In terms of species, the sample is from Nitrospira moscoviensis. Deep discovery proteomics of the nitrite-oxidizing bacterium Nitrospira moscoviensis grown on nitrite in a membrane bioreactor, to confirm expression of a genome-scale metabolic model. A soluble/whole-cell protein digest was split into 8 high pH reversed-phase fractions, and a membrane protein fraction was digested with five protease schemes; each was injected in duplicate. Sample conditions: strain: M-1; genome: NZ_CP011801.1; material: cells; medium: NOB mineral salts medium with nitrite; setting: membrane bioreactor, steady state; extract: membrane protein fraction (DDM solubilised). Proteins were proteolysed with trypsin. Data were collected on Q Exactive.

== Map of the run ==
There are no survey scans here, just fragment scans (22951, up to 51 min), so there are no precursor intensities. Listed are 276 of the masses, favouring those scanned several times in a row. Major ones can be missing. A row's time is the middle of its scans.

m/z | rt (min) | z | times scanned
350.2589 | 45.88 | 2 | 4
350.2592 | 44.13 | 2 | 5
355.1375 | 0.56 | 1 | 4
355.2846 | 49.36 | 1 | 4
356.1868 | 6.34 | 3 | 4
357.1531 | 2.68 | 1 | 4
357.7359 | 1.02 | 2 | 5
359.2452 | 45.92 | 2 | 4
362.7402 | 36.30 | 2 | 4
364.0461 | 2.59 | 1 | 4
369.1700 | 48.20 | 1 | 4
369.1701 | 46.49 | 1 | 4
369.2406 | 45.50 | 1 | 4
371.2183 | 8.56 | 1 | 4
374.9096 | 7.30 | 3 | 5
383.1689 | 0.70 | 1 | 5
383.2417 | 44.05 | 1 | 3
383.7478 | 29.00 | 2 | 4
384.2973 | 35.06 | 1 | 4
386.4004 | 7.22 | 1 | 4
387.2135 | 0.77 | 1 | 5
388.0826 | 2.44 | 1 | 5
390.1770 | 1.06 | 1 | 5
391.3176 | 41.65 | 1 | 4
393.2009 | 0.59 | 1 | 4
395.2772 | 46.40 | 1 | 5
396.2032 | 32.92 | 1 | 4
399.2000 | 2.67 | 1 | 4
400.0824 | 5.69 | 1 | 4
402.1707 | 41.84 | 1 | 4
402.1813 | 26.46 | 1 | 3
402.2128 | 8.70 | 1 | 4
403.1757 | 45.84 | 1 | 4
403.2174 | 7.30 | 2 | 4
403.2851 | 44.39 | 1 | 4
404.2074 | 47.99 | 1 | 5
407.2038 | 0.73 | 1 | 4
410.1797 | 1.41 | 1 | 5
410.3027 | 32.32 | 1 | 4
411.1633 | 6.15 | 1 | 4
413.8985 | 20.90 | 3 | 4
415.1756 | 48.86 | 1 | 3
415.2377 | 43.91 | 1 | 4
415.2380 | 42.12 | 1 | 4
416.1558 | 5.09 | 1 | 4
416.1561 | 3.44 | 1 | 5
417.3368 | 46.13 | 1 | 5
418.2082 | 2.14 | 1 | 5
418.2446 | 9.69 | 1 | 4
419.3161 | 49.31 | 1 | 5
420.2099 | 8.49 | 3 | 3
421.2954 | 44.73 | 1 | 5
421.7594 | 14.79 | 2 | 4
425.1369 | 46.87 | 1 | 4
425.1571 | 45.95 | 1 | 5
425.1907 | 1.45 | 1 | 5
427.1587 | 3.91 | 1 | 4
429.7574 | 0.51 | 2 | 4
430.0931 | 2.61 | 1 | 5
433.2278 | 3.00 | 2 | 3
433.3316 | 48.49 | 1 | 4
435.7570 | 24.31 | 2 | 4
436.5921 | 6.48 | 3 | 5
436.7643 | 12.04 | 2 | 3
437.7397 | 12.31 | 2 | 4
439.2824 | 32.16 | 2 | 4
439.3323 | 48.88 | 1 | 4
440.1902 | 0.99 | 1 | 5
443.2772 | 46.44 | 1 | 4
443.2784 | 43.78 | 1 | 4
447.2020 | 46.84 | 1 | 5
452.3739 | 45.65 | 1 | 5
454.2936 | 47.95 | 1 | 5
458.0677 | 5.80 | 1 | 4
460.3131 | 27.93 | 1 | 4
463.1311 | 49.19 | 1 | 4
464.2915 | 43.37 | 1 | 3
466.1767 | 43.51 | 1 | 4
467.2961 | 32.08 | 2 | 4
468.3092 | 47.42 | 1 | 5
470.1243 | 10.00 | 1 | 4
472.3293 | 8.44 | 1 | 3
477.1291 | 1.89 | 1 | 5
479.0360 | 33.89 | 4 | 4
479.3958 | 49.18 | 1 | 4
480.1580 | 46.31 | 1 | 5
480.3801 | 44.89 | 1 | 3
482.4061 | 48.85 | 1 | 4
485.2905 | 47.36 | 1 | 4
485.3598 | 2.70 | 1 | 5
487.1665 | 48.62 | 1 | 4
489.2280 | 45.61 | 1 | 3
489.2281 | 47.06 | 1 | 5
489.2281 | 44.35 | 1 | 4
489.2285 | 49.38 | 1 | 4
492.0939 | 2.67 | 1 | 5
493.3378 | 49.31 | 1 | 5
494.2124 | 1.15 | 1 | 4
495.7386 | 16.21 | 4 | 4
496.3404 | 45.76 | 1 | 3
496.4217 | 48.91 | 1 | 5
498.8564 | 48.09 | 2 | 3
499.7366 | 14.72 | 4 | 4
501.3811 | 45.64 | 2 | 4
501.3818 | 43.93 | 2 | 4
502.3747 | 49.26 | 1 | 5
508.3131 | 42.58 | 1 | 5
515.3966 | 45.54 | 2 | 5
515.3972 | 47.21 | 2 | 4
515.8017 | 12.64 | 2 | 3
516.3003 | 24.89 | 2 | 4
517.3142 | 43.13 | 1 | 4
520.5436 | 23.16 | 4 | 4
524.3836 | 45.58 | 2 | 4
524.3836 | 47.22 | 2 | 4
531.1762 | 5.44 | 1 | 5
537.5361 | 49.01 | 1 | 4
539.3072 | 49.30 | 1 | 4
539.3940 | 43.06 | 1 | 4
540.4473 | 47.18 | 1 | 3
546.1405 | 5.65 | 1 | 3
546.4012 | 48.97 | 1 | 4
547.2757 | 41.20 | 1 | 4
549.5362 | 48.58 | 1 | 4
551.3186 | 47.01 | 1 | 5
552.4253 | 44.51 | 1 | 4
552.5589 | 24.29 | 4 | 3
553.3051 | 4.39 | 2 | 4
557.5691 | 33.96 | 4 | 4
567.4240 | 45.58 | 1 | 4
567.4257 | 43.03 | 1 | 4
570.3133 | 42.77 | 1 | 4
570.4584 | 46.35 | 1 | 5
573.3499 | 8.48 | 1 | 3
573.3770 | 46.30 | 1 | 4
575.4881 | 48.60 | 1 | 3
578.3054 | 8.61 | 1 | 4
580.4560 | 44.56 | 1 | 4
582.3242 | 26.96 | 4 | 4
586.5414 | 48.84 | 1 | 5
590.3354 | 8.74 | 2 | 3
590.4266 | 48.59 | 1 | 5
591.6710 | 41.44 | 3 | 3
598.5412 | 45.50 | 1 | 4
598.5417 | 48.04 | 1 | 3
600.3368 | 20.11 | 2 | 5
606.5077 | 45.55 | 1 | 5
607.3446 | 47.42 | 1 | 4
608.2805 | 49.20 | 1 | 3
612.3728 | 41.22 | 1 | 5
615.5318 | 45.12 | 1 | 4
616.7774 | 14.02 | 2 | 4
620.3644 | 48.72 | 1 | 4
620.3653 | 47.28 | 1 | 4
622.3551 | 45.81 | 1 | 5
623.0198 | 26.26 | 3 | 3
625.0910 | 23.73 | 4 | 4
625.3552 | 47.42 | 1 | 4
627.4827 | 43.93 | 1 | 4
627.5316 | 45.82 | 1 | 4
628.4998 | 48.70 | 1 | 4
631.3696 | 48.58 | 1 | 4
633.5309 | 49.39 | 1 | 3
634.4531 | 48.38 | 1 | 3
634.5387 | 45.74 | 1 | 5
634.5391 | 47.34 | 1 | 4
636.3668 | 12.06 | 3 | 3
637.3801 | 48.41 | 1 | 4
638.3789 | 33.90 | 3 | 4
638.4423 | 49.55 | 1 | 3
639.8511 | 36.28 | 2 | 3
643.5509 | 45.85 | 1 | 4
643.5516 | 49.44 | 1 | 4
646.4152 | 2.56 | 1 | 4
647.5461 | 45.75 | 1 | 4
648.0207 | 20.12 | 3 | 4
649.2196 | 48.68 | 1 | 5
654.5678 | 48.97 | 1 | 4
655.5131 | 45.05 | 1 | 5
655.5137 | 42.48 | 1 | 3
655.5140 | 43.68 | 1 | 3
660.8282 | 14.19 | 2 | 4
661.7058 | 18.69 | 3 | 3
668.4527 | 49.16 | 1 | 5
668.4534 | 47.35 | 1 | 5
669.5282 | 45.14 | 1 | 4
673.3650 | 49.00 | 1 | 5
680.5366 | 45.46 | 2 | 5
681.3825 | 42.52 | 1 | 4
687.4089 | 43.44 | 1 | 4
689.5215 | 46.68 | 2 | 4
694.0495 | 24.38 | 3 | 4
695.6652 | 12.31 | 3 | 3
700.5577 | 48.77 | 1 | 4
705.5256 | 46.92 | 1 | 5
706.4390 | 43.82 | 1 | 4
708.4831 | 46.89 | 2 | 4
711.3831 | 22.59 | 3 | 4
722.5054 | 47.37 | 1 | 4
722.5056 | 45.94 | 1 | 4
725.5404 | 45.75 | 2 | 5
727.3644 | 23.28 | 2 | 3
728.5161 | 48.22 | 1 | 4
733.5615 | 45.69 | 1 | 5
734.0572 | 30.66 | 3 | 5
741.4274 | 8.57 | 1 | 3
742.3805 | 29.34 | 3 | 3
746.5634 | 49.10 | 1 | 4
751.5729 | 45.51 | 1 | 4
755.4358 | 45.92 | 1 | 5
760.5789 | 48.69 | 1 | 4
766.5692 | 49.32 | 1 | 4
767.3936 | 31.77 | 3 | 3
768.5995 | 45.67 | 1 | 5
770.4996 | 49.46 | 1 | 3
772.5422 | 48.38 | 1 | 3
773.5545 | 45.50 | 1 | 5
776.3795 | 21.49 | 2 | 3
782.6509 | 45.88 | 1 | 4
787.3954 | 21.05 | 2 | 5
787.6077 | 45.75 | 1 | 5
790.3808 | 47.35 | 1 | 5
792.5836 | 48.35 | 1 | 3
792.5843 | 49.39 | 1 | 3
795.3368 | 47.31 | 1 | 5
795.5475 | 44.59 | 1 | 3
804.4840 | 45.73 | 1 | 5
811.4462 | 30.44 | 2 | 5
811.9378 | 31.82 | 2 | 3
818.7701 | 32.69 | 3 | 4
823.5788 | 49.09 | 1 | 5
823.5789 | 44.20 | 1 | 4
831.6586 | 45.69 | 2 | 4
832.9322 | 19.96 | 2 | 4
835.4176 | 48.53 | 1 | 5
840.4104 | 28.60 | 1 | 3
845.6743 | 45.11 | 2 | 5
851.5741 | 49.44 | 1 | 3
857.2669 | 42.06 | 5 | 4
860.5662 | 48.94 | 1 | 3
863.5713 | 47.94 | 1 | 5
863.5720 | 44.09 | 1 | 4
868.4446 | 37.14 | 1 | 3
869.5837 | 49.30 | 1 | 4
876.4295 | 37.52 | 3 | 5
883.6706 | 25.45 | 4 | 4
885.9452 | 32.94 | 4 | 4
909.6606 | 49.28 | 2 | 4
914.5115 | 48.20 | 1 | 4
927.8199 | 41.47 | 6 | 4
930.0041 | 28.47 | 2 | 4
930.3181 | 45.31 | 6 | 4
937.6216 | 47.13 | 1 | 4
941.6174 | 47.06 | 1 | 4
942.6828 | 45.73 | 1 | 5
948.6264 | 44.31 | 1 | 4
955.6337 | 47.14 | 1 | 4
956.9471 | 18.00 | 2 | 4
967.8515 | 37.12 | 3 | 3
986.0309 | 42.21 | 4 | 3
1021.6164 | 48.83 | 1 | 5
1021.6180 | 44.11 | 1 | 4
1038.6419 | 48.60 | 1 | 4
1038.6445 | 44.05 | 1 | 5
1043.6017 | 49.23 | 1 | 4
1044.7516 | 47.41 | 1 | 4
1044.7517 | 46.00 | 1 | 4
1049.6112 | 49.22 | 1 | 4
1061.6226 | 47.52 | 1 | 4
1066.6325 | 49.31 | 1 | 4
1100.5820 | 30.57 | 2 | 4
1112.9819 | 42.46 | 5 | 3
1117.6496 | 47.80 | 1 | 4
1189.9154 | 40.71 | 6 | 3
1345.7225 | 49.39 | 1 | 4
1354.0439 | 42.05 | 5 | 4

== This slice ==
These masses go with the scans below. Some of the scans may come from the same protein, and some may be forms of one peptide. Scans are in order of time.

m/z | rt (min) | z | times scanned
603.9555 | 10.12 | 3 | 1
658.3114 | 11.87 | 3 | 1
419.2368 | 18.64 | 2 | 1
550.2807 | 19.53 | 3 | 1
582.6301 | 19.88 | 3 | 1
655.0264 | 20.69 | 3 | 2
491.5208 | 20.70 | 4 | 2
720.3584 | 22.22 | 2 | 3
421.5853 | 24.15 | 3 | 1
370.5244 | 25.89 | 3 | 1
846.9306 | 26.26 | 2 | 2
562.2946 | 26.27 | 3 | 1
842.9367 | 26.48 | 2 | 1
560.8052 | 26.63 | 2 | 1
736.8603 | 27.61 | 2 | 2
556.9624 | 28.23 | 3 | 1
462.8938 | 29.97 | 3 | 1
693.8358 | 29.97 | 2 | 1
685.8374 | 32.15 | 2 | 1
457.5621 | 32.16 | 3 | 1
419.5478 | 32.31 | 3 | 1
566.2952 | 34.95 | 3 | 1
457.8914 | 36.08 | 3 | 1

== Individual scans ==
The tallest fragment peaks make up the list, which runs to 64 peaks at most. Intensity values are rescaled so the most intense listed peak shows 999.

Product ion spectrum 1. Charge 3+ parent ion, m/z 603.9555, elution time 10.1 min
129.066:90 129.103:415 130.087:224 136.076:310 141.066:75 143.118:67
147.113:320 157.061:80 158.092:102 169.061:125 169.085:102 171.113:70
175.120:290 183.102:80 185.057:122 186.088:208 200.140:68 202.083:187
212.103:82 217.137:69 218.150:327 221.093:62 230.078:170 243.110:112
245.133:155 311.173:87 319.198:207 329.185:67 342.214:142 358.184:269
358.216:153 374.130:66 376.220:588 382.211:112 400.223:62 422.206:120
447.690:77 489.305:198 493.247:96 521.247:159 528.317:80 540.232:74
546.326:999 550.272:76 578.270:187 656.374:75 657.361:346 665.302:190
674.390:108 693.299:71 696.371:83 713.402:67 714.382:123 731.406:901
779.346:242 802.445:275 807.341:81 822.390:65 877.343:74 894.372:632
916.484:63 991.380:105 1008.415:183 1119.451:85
Annotation: 147.11 is y1 +K | 218.15 is y2 +A | 319.20 is y3 +T | 376.22 is y4 +G | 489.31 is y5 +L | 546.33 is y6 +G | 674.39 is y7 +Q | 731.41 is y8 +G | 802.45 is y9 +A | 916.48 is y10 +N | 202.08 is b2 +SN | 358.18 is b3 +R | 521.25 is b4 +Y | 578.27 is b5 +G | 665.30 is b6 +S | 779.35 is b7 +N | 894.37 is b8 +D | 447.69 is b8(2+) | 1008.42 is b9 +N | 540.23 is b10(2+) +A | 129.10 is y1-18 | 130.09 is y1-17 | 200.14 is y2-18 | 528.32 is y6-18 | 656.37 is y7-18 | 657.36 is y7-17 | 329.19 is y7-17(2+) | 713.40 is y8-18 | 714.38 is y8-17 | 185.06 is b2-17 | 877.34 is b8-17 | 1119.45 is b11-17 | 550.27 is a5 | 129.07 is internal-AG | 143.12 is internal-GL-28 | 158.09 is internal-NA-28 | 171.11 is internal-GL | 186.09 is internal-NA | 221.09 is internal-YG | 230.08 is internal-ND | 243.11 is internal-NAG | 374.13 is internal-GSND | 136.08 is Imm-Y
Putative IDs:
  SNRYGSNDNAGQGLGTAK: 0.99
Source protein: Alginate export domain-containing protein (NITMOv2_4425, A0A0K2GIM6)

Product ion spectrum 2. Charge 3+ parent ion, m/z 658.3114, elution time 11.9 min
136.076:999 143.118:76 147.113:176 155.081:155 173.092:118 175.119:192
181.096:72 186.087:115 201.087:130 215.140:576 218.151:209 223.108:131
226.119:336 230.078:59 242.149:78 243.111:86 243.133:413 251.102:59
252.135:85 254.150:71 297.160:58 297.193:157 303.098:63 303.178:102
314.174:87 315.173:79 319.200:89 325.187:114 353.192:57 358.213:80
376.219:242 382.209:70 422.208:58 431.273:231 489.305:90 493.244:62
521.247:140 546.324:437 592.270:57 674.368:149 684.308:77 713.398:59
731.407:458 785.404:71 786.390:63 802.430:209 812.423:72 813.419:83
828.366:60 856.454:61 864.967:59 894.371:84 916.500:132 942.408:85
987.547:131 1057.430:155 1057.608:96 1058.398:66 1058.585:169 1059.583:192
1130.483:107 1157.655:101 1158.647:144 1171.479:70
Compared with scan 1, the neutral mass is about 163.07 Da heavier. Shared peaks include that scan's y2, y3, y4, y5, y6, y8, y9 and y10. Moved by the same mass: scan 1's b3 to 521.25 (b4 here), b4 to 684.31 (b5 here), b6 to 828.37 (b7 here), b7 to 942.41 (b8 here), b8 to 1057.43 (b9 here).
Annotation: 147.11 is y1 +K | 218.15 is y2 +A | 319.20 is y3 +T | 376.22 is y4 +G | 489.31 is y5 +L | 546.32 is y6 +G | 731.41 is y8 +GQ | 802.43 is y9 +A | 916.50 is y10 +N | 251.10 is b2 +YS | 521.25 is b4 +NR | 684.31 is b5 +Y | 828.37 is b7 +GS | 942.41 is b8 +N | 1057.43 is b9 +D | 1171.48 is b10 +N | 358.21 is y4-18 | 713.40 is y8-18 | 785.40 is y9-17 | 223.11 is a2 | 155.08 is internal-TA-18 | 173.09 is internal-TA | 186.09 is internal-NA | 230.08 is internal-ND | 243.11 is internal-NAG | 136.08 is Imm-Y
Putative IDs:
  YSNRYGSNDNAGQGLGTAK: 0.99
Source protein: Alginate export domain-containing protein (NITMOv2_4425, A0A0K2GIM6)

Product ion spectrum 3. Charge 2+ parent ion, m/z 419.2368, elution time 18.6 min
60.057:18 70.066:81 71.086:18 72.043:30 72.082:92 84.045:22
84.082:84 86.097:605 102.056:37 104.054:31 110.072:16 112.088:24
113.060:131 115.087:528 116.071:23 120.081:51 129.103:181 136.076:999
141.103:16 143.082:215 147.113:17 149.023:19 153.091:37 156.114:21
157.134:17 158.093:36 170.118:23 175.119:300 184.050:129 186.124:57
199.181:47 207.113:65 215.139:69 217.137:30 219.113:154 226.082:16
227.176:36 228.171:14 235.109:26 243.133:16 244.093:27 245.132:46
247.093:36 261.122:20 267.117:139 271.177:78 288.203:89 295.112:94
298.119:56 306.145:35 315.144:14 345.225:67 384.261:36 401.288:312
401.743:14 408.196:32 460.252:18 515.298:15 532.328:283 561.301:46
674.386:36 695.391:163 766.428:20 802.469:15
Annotation: 175.12 is y1 +R | 288.20 is y2 +I | 401.29 is y3 +L | 532.33 is y4 +M | 695.39 is y5 +Y | 766.43 is y6 +A | 143.08 is b2 +AA | 306.15 is b3 +Y | 158.09 is y1-17 | 271.18 is y2-17 | 384.26 is y3-17 | 515.30 is y4-17 | 115.09 is a2 | 199.18 is internal-LI-28 | 207.11 is internal-AY-28 | 217.14 is internal-ML-28 | 227.18 is internal-LI | 235.11 is internal-AY | 245.13 is internal-ML | 267.12 is internal-YM-28 | 295.11 is internal-YM | 408.20 is internal-YML | 86.10 is Imm-L/I | 104.05 is Imm-M | 112.09 is Imm-R-17 | 136.08 is Imm-Y
Putative IDs:
  AAYMLIR: 0.99
Source protein: Alginate export domain-containing protein (NITMOv2_4425, A0A0K2GIM6)

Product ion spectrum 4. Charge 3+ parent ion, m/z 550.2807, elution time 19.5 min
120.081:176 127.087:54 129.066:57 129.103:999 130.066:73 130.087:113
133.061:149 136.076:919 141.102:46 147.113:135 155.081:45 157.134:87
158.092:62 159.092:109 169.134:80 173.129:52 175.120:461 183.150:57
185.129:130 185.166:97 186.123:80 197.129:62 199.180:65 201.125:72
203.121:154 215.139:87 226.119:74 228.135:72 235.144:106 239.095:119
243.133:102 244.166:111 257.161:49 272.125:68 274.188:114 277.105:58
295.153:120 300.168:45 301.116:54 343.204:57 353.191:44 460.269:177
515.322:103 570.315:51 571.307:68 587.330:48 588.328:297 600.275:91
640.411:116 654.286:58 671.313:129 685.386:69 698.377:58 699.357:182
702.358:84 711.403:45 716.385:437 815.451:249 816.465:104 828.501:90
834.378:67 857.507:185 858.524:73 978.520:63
Annotation: 175.12 is y1 +R | 274.19 is y2 +V | 460.27 is y3 +W | 588.33 is y4 +Q | 716.39 is y5 +Q | 815.45 is y6 +V | 978.52 is y7 +Y | 300.17 is b3 +GNK | 600.28 is b6 +AND | 671.31 is b7 +A | 834.38 is b8 +Y | 158.09 is y1-17 | 257.16 is y2-17 | 570.32 is y4-18 | 571.31 is y4-17 | 699.36 is y5-17 | 353.19 is b4-18 | 654.29 is b7-17 | 228.14 is internal-VQ | 301.12 is internal-AND | 136.08 is Imm-Y | 159.09 is Imm-W
Putative IDs:
  GNKANDAYVQQWVR: 0.99
Source protein: Alginate export domain-containing protein (NITMOv2_4425, A0A0K2GIM6)

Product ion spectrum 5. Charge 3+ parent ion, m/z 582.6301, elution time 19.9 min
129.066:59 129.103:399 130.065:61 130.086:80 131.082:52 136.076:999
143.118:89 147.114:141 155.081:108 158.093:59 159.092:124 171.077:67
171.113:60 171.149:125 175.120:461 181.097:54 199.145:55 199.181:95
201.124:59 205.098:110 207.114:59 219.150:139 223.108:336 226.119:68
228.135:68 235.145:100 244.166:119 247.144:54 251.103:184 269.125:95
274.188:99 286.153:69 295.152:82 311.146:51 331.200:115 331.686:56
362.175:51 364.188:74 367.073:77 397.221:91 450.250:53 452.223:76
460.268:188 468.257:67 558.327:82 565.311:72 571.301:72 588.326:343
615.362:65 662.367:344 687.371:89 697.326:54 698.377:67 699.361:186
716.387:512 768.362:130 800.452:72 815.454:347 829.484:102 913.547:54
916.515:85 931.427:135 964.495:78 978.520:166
Relative to scan 4, this peptide measures about 97.05 Da heavier. The peaks in common include that scan's y1, y2, y3, y4, y5, y6 and y7. Shifted by that mass: scan 4's b3 to 397.22 (b4 here), b6 to 697.33 (b7 here), b7 to 768.36 (b8 here), b8 to 931.43 (b9 here).
Annotation: 175.12 is y1 +R | 274.19 is y2 +V | 460.27 is y3 +W | 588.33 is y4 +Q | 716.39 is y5 +Q | 815.45 is y6 +V | 978.52 is y7 +Y | 155.08 is b2 +PG | 269.13 is b3 +N | 397.22 is b4 +K | 468.26 is b5 +A | 697.33 is b7 +ND | 768.36 is b8 +A | 931.43 is b9 +Y | 158.09 is y1-17 | 571.30 is y4-17 | 286.15 is y4-17(2+) | 699.36 is y5-17 | 450.25 is b5-18 | 226.12 is b5-17(2+) | 228.14 is internal-VQ | 136.08 is Imm-Y | 159.09 is Imm-W
Putative IDs:
  PGNKANDAYVQQWVR: 0.99
Source protein: Alginate export domain-containing protein (NITMOv2_4425, A0A0K2GIM6)

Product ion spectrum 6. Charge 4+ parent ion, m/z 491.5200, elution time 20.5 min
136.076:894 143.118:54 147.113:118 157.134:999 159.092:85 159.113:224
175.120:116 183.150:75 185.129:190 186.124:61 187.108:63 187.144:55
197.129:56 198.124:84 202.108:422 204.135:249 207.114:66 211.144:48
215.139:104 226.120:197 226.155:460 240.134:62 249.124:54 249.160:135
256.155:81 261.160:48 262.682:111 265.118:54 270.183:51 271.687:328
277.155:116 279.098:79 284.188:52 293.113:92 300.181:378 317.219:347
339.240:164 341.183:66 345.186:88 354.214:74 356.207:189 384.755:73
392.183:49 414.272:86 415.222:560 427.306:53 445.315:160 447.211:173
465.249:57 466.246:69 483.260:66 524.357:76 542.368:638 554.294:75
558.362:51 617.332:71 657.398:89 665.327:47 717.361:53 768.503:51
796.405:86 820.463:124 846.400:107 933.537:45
Annotation: 147.11 is y1 +K | 204.14 is y2 +G | 317.22 is y3 +I | 159.11 is y3(2+) | 445.32 is y4 +K | 542.37 is y5 +P | 271.69 is y5(2+) | 657.40 is y6 +D | 820.46 is y7 +Y | 933.54 is y8 +L | 185.13 is b2 +AI | 186.12 is y2-18 | 187.11 is y2-17 | 427.31 is y4-18 | 261.16 is b5-17(2+) | 157.13 is a2 | 183.15 is internal-IP-28 | 198.12 is internal-PQ-28 | 211.14 is internal-IP | 226.12 is internal-PQ | 226.16 is internal-PK | 249.16 is internal-LY-28 | 265.12 is internal-YE-28 | 277.16 is internal-LY | 279.10 is internal-YD | 293.11 is internal-YE | 339.24 is internal-PKI | 341.18 is internal-DPK | 354.21 is internal-PQK | 392.18 is internal-LYD | 483.26 is internal-PQKE | 554.29 is internal-PQKEA | 717.36 is internal-PQKEAY | 136.08 is Imm-Y
Putative IDs:
  AIPQKEAYELYDPKIGK: 0.99
Source protein: Alginate export domain-containing protein (NITMOv2_4425, A0A0K2GIM6)

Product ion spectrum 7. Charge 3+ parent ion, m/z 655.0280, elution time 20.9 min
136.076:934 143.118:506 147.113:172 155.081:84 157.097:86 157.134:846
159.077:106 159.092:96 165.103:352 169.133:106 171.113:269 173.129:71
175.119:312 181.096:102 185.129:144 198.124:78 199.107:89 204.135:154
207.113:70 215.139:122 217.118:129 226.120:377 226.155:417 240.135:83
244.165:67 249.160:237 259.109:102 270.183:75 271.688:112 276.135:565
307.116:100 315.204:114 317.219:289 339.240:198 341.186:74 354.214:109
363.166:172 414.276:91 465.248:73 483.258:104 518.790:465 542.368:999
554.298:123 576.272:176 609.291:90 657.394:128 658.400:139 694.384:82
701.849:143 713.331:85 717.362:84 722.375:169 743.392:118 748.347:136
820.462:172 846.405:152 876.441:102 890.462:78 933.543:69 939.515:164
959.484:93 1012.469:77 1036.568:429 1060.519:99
The same neutral mass as scan 6, in a different charge state and at about the same time. Recurring here: scan 6's y1, y2, y3, y5, y5(2+), y6, y7 and y8.
Annotation: 147.11 is y1 +K | 204.14 is y2 +G | 317.22 is y3 +I | 542.37 is y5 +PK | 271.69 is y5(2+) | 657.39 is y6 +D | 820.46 is y7 +Y | 933.54 is y8 +L | 185.13 is b2 +AI | 157.13 is a2 | 339.24 is internal-PKI | 354.21 is internal-PQK | 483.26 is internal-PQKE | 554.30 is internal-PQKEA | 717.36 is internal-PQKEAY | 136.08 is Imm-Y
Putative IDs:
  AIPQKEAYELYDPKIGK: 0.99
Source protein: Alginate export domain-containing protein (NITMOv2_4425, A0A0K2GIM6)

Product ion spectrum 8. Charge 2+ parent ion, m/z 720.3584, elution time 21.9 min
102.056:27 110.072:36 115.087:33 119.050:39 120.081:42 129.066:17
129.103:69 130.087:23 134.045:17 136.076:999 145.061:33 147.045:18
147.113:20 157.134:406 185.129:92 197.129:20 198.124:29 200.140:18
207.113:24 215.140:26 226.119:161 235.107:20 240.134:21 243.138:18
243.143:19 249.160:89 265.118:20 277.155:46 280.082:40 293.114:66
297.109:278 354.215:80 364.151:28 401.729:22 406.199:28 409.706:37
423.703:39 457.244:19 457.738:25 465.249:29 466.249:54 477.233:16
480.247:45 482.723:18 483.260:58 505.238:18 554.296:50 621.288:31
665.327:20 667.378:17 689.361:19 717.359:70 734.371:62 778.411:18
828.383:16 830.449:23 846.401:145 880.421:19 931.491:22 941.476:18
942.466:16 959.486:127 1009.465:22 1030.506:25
Annotation: 134.05 is y1 +D | 297.11 is y2 +Y | 185.13 is b2 +AI | 667.38 is b6 | 157.13 is a2 | 198.12 is internal-PQ-28 | 207.11 is internal-AY-28 | 226.12 is internal-PQ | 235.11 is internal-AY | 249.16 is internal-LY-28 | 265.12 is internal-YE-28 | 277.16 is internal-LY | 293.11 is internal-YE | 354.22 is internal-PQK | 364.15 is internal-EAY | 406.20 is internal-YEL | 457.24 is internal-QKEA | 477.23 is internal-AYEL | 483.26 is internal-PQKE | 554.30 is internal-PQKEA | 717.36 is internal-PQKEAY | 102.06 is Imm-E | 136.08 is Imm-Y
Putative IDs:
  AIPQKEAYELYD: 0.35
Source protein: Alginate export domain-containing protein (NITMOv2_4425, A0A0K2GIM6), if the peptide is right

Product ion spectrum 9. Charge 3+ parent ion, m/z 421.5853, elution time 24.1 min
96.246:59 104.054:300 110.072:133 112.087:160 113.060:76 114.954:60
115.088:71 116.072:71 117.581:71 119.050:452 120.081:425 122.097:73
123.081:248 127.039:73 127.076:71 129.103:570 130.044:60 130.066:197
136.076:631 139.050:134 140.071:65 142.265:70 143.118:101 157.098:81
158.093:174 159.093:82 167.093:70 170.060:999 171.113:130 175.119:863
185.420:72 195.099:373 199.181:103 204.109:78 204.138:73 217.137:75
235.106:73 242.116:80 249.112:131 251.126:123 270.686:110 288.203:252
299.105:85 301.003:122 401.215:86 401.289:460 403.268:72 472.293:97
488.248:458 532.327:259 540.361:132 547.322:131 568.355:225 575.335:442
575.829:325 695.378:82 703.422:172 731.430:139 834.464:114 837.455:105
Relative to scan 3, this peptide measures about 425.28 Da heavier. Shared peaks include scan 3's y1, y2, y3, y4 and y5. Moved by the same mass: that scan's b2 to 568.36 (b6 here), b3 to 731.43 (b7 here).
Annotation: 175.12 is y1 +R | 288.20 is y2 +I | 401.29 is y3 +L | 532.33 is y4 +M | 695.38 is y5 +Y | 837.46 is y7 +AA | 575.34 is y10(2+) +GVR | 171.11 is b2 +LG | 568.36 is b6 | 731.43 is b7 +Y | 158.09 is y1-17 | 143.12 is a2 | 540.36 is a6 | 703.42 is a7 | 104.05 is Imm-M | 112.09 is Imm-R-17 | 136.08 is Imm-Y
Putative IDs:
  LGVRAAYMLIR: 0.99
Source protein: Alginate export domain-containing protein (NITMOv2_4425, A0A0K2GIM6)

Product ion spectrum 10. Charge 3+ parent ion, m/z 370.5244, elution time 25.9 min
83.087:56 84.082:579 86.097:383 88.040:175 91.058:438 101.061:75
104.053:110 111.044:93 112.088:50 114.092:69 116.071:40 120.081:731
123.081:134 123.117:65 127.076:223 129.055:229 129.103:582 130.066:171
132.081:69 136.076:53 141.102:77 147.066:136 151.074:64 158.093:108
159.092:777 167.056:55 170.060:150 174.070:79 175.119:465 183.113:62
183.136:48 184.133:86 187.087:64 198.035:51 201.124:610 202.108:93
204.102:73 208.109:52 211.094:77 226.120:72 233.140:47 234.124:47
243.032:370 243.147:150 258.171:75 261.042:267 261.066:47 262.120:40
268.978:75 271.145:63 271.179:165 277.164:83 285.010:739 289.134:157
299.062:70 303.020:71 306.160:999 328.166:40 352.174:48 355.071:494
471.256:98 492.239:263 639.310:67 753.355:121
Annotation: 175.12 is y1 +R | 306.16 is y2 +M | 492.24 is y3 +W | 639.31 is y4 +F | 753.36 is y5 +N | 471.26 is b4 | 158.09 is y1-17 | 289.13 is y2-17 | 88.04 is a1 | 201.12 is a2 | 234.12 is internal-NF-28 | 243.15 is internal-KN | 262.12 is internal-NF | 84.08 is Imm-K-17 | 86.10 is Imm-L/I | 104.05 is Imm-M | 112.09 is Imm-R-17 | 120.08 is Imm-F | 159.09 is Imm-W
Putative IDs:
  DLKNFWMR: 0.99
Source protein: Alginate export domain-containing protein (NITMOv2_4425, A0A0K2GIM6)

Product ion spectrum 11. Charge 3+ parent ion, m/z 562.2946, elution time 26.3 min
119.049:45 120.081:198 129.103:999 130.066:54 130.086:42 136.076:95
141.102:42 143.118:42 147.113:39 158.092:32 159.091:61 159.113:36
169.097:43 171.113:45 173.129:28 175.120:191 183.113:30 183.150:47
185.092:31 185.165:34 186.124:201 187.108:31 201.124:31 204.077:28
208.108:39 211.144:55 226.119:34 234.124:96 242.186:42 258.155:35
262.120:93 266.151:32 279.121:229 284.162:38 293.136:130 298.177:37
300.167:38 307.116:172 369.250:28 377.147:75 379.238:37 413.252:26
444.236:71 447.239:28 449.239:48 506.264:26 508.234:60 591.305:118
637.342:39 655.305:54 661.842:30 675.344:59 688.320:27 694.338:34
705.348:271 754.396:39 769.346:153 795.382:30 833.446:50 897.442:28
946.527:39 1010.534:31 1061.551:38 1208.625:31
Annotation: 175.12 is y1 +R | 508.23 is y3 +WM[Oxidation] | 655.31 is y4 +F | 769.35 is y5 +N | 897.44 is y6 +K | 1010.53 is y7 +L | 171.11 is b2 +IG | 413.25 is b4 +KN | 675.34 is b6 +FD | 158.09 is y1-17 | 258.16 is y2-64 | 444.24 is y3-64 | 591.31 is y4-64 | 705.35 is y5-64 | 833.45 is y6-64 | 946.53 is y7-64 | 1061.55 is y8-64 | 1208.63 is y9-64 | 141.10 is b3-18(2+) | 143.12 is a2 | 300.17 is internal-GKN | 377.15 is internal-NFD | 447.24 is internal-GKNF | 120.08 is Imm-F | 159.09 is Imm-W
Putative IDs:
  IGKNFDLKNFWM[Oxidation]R: 0.99
Source protein: Alginate export domain-containing protein (NITMOv2_4425, A0A0K2GIM6)

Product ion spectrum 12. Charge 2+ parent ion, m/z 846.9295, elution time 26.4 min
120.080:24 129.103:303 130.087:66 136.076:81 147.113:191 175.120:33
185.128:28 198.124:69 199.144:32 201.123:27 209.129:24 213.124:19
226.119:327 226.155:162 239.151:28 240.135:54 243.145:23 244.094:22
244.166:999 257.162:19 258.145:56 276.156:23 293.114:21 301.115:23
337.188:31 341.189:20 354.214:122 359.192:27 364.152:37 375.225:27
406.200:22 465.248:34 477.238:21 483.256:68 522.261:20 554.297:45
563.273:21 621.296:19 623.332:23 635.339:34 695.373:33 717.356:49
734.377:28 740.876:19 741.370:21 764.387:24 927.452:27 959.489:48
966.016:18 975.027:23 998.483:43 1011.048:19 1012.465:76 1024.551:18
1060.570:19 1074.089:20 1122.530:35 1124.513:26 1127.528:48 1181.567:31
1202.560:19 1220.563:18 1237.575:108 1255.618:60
Annotation: 147.11 is y1 +K | 244.17 is y2 +P | 359.19 is y3 +D | 522.26 is y4 +Y | 635.34 is y5 +L | 764.39 is y6 +E | 927.45 is y7 +Y | 998.48 is y8 +A | 1127.53 is y9 +E | 1255.62 is y10 +K | 740.88 is y12(2+) +PQ | 213.12 is b2 +[Formyl]-AI | 695.37 is b6 | 465.25 is b8(2+) +AY | 129.10 is y1-18 | 130.09 is y1-17 | 226.16 is y2-18 | 341.19 is y3-18 | 185.13 is a2 | 198.12 is internal-PQ-28 | 226.12 is internal-PQ | 240.14 is internal-KE-18 | 257.16 is internal-QK | 258.15 is internal-KE | 293.11 is internal-YE | 354.21 is internal-PQK | 364.15 is internal-EAY | 406.20 is internal-YEL | 477.24 is internal-AYEL | 483.26 is internal-PQKE | 554.30 is internal-PQKEA | 717.36 is internal-PQKEAY | 136.08 is Imm-Y
Putative IDs:
  [Formyl]-AIPQKEAYELYDPK: 0.90
Source protein: Alginate export domain-containing protein (NITMOv2_4425, A0A0K2GIM6)

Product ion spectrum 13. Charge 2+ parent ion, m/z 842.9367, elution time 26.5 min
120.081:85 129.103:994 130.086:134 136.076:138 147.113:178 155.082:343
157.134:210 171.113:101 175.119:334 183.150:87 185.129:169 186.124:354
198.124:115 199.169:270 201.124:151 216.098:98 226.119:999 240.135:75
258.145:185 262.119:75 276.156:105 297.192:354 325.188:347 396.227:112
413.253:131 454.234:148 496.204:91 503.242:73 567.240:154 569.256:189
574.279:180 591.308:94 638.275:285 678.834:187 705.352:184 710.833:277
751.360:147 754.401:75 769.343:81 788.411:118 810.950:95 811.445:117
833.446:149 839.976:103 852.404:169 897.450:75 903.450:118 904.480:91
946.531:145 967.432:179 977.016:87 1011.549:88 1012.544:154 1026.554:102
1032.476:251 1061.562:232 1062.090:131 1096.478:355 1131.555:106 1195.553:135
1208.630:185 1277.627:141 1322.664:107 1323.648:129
Same neutral mass as scan 11, at another charge and at about the same time. Recurring here: that scan's b2, b4, y1, y5 and y6.
Annotation: 175.12 is y1 +R | 769.34 is y5 | 897.45 is y6 +K | 171.11 is b2 +IG | 413.25 is b4 +KN | 591.31 is y4-64 | 638.28 is y4-17 | 705.35 is y5-64 | 833.45 is y6-64 | 946.53 is y7-64 | 1061.56 is y8-64 | 1208.63 is y9-64 | 1322.66 is y10-64 | 396.23 is b4-17 | 1012.54 is b9-18 | 120.08 is Imm-F
Putative IDs:
  IGKNFDLKNFWM[Oxidation]R: 0.90
Source protein: Alginate export domain-containing protein (NITMOv2_4425, A0A0K2GIM6)

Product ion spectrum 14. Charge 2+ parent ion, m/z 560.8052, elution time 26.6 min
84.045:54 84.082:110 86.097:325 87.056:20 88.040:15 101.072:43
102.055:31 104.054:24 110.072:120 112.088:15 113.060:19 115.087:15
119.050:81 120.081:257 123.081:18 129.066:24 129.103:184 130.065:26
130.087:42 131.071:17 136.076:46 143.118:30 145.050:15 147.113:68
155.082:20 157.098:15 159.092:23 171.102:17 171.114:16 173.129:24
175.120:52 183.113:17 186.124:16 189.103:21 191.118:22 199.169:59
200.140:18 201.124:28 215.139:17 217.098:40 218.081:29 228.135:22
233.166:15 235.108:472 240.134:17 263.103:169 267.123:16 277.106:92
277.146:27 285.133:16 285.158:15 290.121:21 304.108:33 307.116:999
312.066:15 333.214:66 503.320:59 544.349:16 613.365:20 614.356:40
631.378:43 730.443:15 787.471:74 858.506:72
Annotation: 147.11 is y1 +K | 333.21 is y3 +SV | 503.32 is y5 +GL | 631.38 is y6 +Q | 730.44 is y7 +V | 787.47 is y8 +G | 858.51 is y9 +A | 263.10 is b2 +N[Deamidated]F | 129.10 is y1-18 | 130.09 is y1-17 | 613.37 is y6-18 | 614.36 is y6-17 | 88.04 is a1 | 235.11 is a2 | 228.14 is internal-AGV | 285.16 is internal-GVQ | 84.05 is Imm-Q-17 | 84.08 is Imm-K-17 | 86.10 is Imm-L/I | 101.07 is Imm-Q | 120.08 is Imm-F
Putative IDs:
  N[Deamidated]FAGVQGLSVK: 0.98
Source protein: Alginate export domain-containing protein (NITMOv2_4425, A0A0K2GIM6)

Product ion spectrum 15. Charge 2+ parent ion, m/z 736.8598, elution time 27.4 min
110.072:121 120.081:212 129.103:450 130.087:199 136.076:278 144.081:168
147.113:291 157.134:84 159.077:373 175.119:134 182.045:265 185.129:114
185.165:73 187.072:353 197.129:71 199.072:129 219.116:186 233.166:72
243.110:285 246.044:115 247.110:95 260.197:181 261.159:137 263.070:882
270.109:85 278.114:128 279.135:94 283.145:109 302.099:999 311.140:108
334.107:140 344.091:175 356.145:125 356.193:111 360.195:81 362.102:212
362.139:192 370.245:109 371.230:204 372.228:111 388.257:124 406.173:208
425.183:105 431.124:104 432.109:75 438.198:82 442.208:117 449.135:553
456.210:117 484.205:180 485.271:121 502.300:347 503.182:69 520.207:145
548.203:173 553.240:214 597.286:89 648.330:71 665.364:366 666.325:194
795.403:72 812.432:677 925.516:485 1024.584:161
Annotation: 147.11 is y1 +K | 260.20 is y2 +I | 388.26 is y3 +Q | 502.30 is y4 +N | 665.36 is y5 +Y | 812.43 is y6 +F | 925.52 is y7 +I | 1024.58 is y8 +V | 187.07 is b2 +DA | 302.10 is b3 +D | 449.14 is b4 +M[Oxidation] | 548.20 is b5 +V | 129.10 is y1-18 | 130.09 is y1-17 | 370.25 is y3-18 | 371.23 is y3-17 | 485.27 is y4-17 | 795.40 is y6-17 | 431.12 is b4-18 | 484.21 is b5-64 | 597.29 is b6-64 | 159.08 is a2 | 520.21 is a5 | 219.12 is internal-M[Oxidation]V-28 | 233.17 is internal-IF-28 | 243.11 is internal-NQ | 247.11 is internal-M[Oxidation]V | 261.16 is internal-IF | 263.07 is internal-DM[Oxidation] | 278.11 is internal-YN | 283.15 is internal-FY-28 | 311.14 is internal-FY | 334.11 is internal-ADM[Oxidation] | 356.19 is internal-NQI | 360.20 is internal-M[Oxidation]VI | 362.14 is internal-DM[Oxidation]V | 406.17 is internal-YNQ | 425.18 is internal-FYN | 553.24 is internal-FYNQ | 120.08 is Imm-F | 136.08 is Imm-Y
Putative IDs:
  DADM[Oxidation]VIFYNQIK: 0.99
Source protein: Alginate export domain-containing protein (NITMOv2_4425, A0A0K2GIM6)

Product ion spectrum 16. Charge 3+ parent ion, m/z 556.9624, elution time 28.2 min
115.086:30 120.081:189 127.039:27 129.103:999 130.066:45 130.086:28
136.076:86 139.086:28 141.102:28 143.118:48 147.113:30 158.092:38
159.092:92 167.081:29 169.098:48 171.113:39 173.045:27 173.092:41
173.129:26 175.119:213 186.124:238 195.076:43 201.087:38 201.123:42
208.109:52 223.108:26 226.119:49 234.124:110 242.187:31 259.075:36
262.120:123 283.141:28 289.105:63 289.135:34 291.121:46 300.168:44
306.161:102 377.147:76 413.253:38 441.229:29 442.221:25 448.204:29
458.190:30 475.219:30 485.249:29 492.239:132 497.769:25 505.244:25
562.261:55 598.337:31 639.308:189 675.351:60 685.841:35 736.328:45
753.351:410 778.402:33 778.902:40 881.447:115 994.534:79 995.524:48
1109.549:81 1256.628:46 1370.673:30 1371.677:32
Relative to scan 13, this peptide measures about 15.99 Da lighter. Recurring here: that scan's b2, b4 and y1. Moved by the same mass: scan 13's y5 to 753.35, y6 to 881.45.
Annotation: 175.12 is y1 +R | 306.16 is y2 +M | 492.24 is y3 +W | 639.31 is y4 +F | 753.35 is y5 +N | 881.45 is y6 +K | 441.23 is y6(2+) | 994.53 is y7 +L | 497.77 is y7(2+) | 1109.55 is y8 +D | 1256.63 is y9 +F | 1370.67 is y10 +N | 685.84 is y10(2+) | 778.40 is y12(2+) +GK | 171.11 is b2 +IG | 413.25 is b4 +KN | 675.35 is b6 +FD | 158.09 is y1-17 | 289.14 is y2-17 | 475.22 is y3-17 | 736.33 is y5-17 | 141.10 is b3-18(2+) | 143.12 is a2 | 186.12 is internal-GK | 234.12 is internal-NF-28 | 242.19 is internal-LK | 262.12 is internal-NF | 300.17 is internal-GKN | 377.15 is internal-NFD | 505.24 is internal-KNFD | 120.08 is Imm-F | 159.09 is Imm-W | 778.90 is y12(2+)+i | 1371.68 is y10+i
Putative IDs:
  IGKNFDLKNFWMR: 0.99
Source protein: Alginate export domain-containing protein (NITMOv2_4425, A0A0K2GIM6)

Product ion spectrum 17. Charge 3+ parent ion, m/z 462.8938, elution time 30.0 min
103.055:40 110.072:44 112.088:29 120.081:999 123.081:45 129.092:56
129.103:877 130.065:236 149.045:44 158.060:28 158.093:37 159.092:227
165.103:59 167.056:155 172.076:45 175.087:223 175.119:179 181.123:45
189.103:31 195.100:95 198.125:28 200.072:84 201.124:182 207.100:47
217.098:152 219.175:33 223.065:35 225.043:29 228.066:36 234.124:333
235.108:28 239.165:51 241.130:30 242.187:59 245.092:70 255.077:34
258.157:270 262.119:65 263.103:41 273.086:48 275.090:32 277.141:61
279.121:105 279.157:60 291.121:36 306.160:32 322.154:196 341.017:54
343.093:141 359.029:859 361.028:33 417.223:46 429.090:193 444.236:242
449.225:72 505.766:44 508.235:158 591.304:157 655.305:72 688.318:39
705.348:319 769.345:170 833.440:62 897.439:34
Against scan 13, the neutral mass is about 298.20 Da lighter. Recurring here: scan 13's y1, y5 and y6.
Annotation: 175.12 is y1 +R | 322.15 is y2 +M[Oxidation] | 508.24 is y3 +W | 655.31 is y4 +F | 769.35 is y5 +N | 897.44 is y6 +K | 449.23 is y6(2+) | 505.77 is y7(2+) +L | 262.12 is b2 +NF | 158.09 is y1-17 | 258.16 is y2-64 | 444.24 is y3-64 | 591.30 is y4-64 | 705.35 is y5-64 | 833.44 is y6-64 | 417.22 is y6-64(2+) | 245.09 is b2-17 | 234.12 is a2 | 112.09 is Imm-R-17 | 120.08 is Imm-F | 159.09 is Imm-W
Putative IDs:
  NFDLKNFWM[Oxidation]R: 0.99
Source protein: Alginate export domain-containing protein (NITMOv2_4425, A0A0K2GIM6)

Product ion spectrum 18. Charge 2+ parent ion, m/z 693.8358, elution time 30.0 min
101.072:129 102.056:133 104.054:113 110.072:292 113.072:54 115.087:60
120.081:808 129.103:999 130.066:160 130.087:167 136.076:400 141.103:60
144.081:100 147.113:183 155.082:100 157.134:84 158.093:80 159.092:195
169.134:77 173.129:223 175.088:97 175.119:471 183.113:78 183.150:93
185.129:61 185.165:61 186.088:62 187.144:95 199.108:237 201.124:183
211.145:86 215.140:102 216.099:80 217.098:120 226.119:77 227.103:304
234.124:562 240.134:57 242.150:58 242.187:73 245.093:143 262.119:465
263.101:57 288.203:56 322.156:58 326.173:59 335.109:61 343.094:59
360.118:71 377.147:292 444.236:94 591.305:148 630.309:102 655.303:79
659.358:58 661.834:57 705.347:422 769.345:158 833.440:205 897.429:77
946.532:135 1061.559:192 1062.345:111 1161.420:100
The same neutral mass as scan 17, at another charge and at about the same time. Recurring here: that scan's b2, y1, y2, y4 and y5.
Annotation: 175.12 is y1 +R | 322.16 is y2 +M[Oxidation] | 655.30 is y4 +FW | 769.35 is y5 +N | 262.12 is b2 +NF | 377.15 is b3 +D | 158.09 is y1-17 | 444.24 is y3-64 | 591.31 is y4-64 | 705.35 is y5-64 | 833.44 is y6-64 | 946.53 is y7-64 | 1061.56 is y8-64 | 245.09 is b2-17 | 360.12 is b3-17 | 234.12 is a2 | 661.83 is precursor-64(2+) | 104.05 is Imm-M | 120.08 is Imm-F | 159.09 is Imm-W
Putative IDs:
  NFDLKNFWM[Oxidation]R: 0.99
Source protein: Alginate export domain-containing protein (NITMOv2_4425, A0A0K2GIM6)

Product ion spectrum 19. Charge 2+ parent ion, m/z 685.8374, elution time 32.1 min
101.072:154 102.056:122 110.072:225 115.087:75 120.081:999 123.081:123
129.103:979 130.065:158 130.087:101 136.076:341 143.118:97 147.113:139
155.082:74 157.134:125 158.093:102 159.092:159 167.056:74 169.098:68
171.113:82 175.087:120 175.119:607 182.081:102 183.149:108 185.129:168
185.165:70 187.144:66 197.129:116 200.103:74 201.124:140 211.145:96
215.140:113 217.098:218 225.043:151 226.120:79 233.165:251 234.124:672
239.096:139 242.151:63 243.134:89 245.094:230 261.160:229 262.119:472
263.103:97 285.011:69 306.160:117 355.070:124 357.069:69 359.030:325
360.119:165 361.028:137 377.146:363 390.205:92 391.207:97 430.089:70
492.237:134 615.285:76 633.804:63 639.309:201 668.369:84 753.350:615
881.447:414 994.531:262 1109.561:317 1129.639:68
Against scan 18, this peptide measures about 16.00 Da lighter. Shared peaks include that scan's b2, b3 and y1. Shifted by that mass: scan 18's y2 to 306.16, y4 to 639.31, y5 to 753.35.
Annotation: 175.12 is y1 +R | 306.16 is y2 +M | 492.24 is y3 +W | 639.31 is y4 +F | 753.35 is y5 +N | 881.45 is y6 +K | 994.53 is y7 +L | 1109.56 is y8 +D | 262.12 is b2 +NF | 377.15 is b3 +D | 158.09 is y1-17 | 245.09 is b2-17 | 360.12 is b3-17 | 234.12 is a2 | 263.10 is internal-FD | 120.08 is Imm-F | 159.09 is Imm-W
Putative IDs:
  NFDLKNFWMR: 0.99
Source protein: Alginate export domain-containing protein (NITMOv2_4425, A0A0K2GIM6)

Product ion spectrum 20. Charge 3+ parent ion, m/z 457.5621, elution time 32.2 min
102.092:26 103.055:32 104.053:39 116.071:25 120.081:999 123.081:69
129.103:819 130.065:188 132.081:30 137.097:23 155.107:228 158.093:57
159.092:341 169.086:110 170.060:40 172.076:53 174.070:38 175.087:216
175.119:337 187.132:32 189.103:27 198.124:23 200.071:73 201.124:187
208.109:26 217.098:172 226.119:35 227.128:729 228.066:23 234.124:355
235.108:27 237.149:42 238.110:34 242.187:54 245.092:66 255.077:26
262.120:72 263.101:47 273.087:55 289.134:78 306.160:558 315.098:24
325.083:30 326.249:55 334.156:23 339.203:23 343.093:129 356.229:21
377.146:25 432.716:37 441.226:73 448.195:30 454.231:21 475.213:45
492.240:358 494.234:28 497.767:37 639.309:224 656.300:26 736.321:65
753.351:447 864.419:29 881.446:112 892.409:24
The same neutral mass as scan 19, at another charge and at about the same time. Recurring here: scan 19's b2, b3, y1, y2, y3, y4, y5 and y6.
Annotation: 175.12 is y1 +R | 306.16 is y2 +M | 492.24 is y3 +W | 639.31 is y4 +F | 753.35 is y5 +N | 881.45 is y6 +K | 441.23 is y6(2+) | 497.77 is y7(2+) +L | 262.12 is b2 +NF | 377.15 is b3 +D | 158.09 is y1-17 | 289.13 is y2-17 | 475.21 is y3-17 | 238.11 is y3-17(2+) | 736.32 is y5-17 | 864.42 is y6-17 | 432.72 is y6-17(2+) | 245.09 is b2-17 | 234.12 is a2 | 235.11 is internal-FD-28 | 242.19 is internal-LK | 263.10 is internal-FD | 334.16 is internal-FW | 356.23 is internal-LKN | 448.20 is internal-NFW | 104.05 is Imm-M | 120.08 is Imm-F | 159.09 is Imm-W
Putative IDs:
  NFDLKNFWMR: 0.99
Source protein: Alginate export domain-containing protein (NITMOv2_4425, A0A0K2GIM6)

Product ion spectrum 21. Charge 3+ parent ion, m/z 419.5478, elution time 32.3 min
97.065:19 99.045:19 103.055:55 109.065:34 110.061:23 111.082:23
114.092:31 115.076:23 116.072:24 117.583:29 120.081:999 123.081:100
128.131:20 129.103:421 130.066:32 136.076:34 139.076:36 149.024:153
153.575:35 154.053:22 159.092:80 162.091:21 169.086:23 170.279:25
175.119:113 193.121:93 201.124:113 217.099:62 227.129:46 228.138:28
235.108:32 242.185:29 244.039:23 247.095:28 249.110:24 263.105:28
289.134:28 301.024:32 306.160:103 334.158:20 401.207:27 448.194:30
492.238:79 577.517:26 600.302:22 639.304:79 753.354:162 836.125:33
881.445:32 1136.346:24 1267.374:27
Relative to scan 19, the neutral mass is about 114.04 Da lighter. Recurring here: that scan's y1, y2, y3, y4, y5 and y6. Moved by the same mass: scan 19's b3 to 263.11 (b2 here).
Annotation: 175.12 is y1 +R | 306.16 is y2 +M | 492.24 is y3 +W | 639.30 is y4 +F | 753.35 is y5 +N | 881.45 is y6 +K | 263.11 is b2 +FD | 289.13 is y2-17 | 235.11 is a2 | 242.19 is internal-LK | 120.08 is Imm-F | 159.09 is Imm-W
Putative IDs:
  FDLKNFWMR: 0.99
Source protein: Alginate export domain-containing protein (NITMOv2_4425, A0A0K2GIM6)

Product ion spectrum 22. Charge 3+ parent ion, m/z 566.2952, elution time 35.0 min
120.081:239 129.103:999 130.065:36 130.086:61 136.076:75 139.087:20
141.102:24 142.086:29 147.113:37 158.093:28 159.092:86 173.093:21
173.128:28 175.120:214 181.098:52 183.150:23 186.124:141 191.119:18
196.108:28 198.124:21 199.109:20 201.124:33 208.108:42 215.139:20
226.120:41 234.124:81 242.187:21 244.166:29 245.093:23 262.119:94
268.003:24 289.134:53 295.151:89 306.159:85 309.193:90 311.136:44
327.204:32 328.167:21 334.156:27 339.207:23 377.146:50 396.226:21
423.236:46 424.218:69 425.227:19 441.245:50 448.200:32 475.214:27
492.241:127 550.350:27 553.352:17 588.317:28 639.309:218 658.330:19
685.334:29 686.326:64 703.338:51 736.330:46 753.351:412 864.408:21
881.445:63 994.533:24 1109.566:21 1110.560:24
Against scan 16, this peptide measures about 28.00 Da heavier. Recurring here: scan 16's y1, y2, y3, y4, y5, y6, y7 and y8. Moved by the same mass: scan 16's b2 to 199.11, b4 to 441.25, b6 to 703.34.
Annotation: 175.12 is y1 +R | 306.16 is y2 +M | 492.24 is y3 +W | 639.31 is y4 +F | 753.35 is y5 +N | 881.45 is y6 +K | 994.53 is y7 +L | 1109.57 is y8 +D | 142.09 is b1 +[Formyl]-I | 199.11 is b2 +G | 327.20 is b3 +K | 441.25 is b4 +N | 588.32 is b5 +F | 703.34 is b6 +D | 158.09 is y1-17 | 289.13 is y2-17 | 475.21 is y3-17 | 736.33 is y5-17 | 181.10 is b2-18 | 309.19 is b3-18 | 423.24 is b4-18 | 424.22 is b4-17 | 685.33 is b6-18 | 686.33 is b6-17 | 186.12 is internal-GK | 234.12 is internal-NF-28 | 242.19 is internal-LK | 262.12 is internal-NF | 334.16 is internal-FW | 377.15 is internal-NFD | 448.20 is internal-NFW | 120.08 is Imm-F | 159.09 is Imm-W | 1110.56 is y8+i
Putative IDs:
  [Formyl]-IGKNFDLKNFWMR: 0.90
Source protein: Alginate export domain-containing protein (NITMOv2_4425, A0A0K2GIM6)

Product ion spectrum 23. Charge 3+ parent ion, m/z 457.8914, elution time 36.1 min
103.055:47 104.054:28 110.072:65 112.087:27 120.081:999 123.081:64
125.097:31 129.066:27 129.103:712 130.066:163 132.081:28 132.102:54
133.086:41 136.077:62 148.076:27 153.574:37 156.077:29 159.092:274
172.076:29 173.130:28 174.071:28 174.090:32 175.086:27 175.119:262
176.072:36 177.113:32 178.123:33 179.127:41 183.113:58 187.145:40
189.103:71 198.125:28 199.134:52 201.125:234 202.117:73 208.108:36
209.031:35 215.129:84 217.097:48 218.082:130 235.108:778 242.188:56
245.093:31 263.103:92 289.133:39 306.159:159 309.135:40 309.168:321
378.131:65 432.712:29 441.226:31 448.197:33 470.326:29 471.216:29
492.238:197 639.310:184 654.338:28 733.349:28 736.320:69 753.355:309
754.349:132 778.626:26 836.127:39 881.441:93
Relative to scan 20, this peptide measures about 0.99 Da heavier. Shared peaks include that scan's y1, y2, y3, y4, y5, y6 and y6(2+). Shifted by that mass: that scan's b2 to 263.10, b3 to 378.13.
Annotation: 175.12 is y1 +R | 306.16 is y2 +M | 492.24 is y3 +W | 639.31 is y4 +F | 753.36 is y5 +N | 881.44 is y6 +K | 441.23 is y6(2+) | 263.10 is b2 +N[Deamidated]F | 378.13 is b3 +D | 733.35 is b6 +LKN | 289.13 is y2-17 | 736.32 is y5-17 | 432.71 is y6-17(2+) | 245.09 is b2-18 | 235.11 is a2 | 242.19 is internal-LK | 448.20 is internal-NFW | 104.05 is Imm-M | 112.09 is Imm-R-17 | 120.08 is Imm-F | 159.09 is Imm-W
Putative IDs:
  N[Deamidated]FDLKNFWMR: 0.98
Source protein: Alginate export domain-containing protein (NITMOv2_4425, A0A0K2GIM6)

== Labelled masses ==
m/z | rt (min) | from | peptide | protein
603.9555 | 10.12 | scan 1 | SNRYGSNDNAGQGLGTAK | Alginate export domain-containing protein (A0A0K2GIM6)
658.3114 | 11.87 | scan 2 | YSNRYGSNDNAGQGLGTAK | Alginate export domain-containing protein (A0A0K2GIM6)
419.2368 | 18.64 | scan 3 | AAYMLIR | Alginate export domain-containing protein (A0A0K2GIM6)
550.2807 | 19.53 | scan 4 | GNKANDAYVQQWVR | Alginate export domain-containing protein (A0A0K2GIM6)
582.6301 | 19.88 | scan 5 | PGNKANDAYVQQWVR | Alginate export domain-containing protein (A0A0K2GIM6)
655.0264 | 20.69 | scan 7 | AIPQKEAYELYDPKIGK | Alginate export domain-containing protein (A0A0K2GIM6)
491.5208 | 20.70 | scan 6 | AIPQKEAYELYDPKIGK | Alginate export domain-containing protein (A0A0K2GIM6)
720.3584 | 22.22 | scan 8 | AIPQKEAYELYD (only a guess) | Alginate export domain-containing protein (A0A0K2GIM6), if the peptide is right
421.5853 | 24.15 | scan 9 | LGVRAAYMLIR | Alginate export domain-containing protein (A0A0K2GIM6)
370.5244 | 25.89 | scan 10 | DLKNFWMR | Alginate export domain-containing protein (A0A0K2GIM6)
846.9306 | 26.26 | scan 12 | [Formyl]-AIPQKEAYELYDPK | Alginate export domain-containing protein (A0A0K2GIM6)
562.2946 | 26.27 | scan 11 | IGKNFDLKNFWM[Oxidation]R | Alginate export domain-containing protein (A0A0K2GIM6)
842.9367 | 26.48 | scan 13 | IGKNFDLKNFWM[Oxidation]R | Alginate export domain-containing protein (A0A0K2GIM6)
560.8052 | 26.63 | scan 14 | N[Deamidated]FAGVQGLSVK | Alginate export domain-containing protein (A0A0K2GIM6)
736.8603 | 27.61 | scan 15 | DADM[Oxidation]VIFYNQIK | Alginate export domain-containing protein (A0A0K2GIM6)
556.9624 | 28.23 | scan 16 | IGKNFDLKNFWMR | Alginate export domain-containing protein (A0A0K2GIM6)
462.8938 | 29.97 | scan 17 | NFDLKNFWM[Oxidation]R | Alginate export domain-containing protein (A0A0K2GIM6)
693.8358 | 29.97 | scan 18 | NFDLKNFWM[Oxidation]R | Alginate export domain-containing protein (A0A0K2GIM6)
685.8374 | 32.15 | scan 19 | NFDLKNFWMR | Alginate export domain-containing protein (A0A0K2GIM6)
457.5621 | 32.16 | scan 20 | NFDLKNFWMR | Alginate export domain-containing protein (A0A0K2GIM6)
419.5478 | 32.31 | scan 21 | FDLKNFWMR | Alginate export domain-containing protein (A0A0K2GIM6)
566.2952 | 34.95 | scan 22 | [Formyl]-IGKNFDLKNFWMR | Alginate export domain-containing protein (A0A0K2GIM6)
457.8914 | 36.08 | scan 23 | N[Deamidated]FDLKNFWMR | Alginate export domain-containing protein (A0A0K2GIM6)

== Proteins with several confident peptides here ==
- Scans 1, 2, 3, 4, 5, 6, 7, 9, 10, 11, 12, 13, 14, 15, 16, 17, 18, 19, 20, 21, 22 and 23: 14 peptides of Alginate export domain-containing protein (NITMOv2_4425, A0A0K2GIM6). These scans cover residues 54-80, 118-132, 195-216, 294-305 and 319-337 of its 568 residues. Scan 8 may belong here too.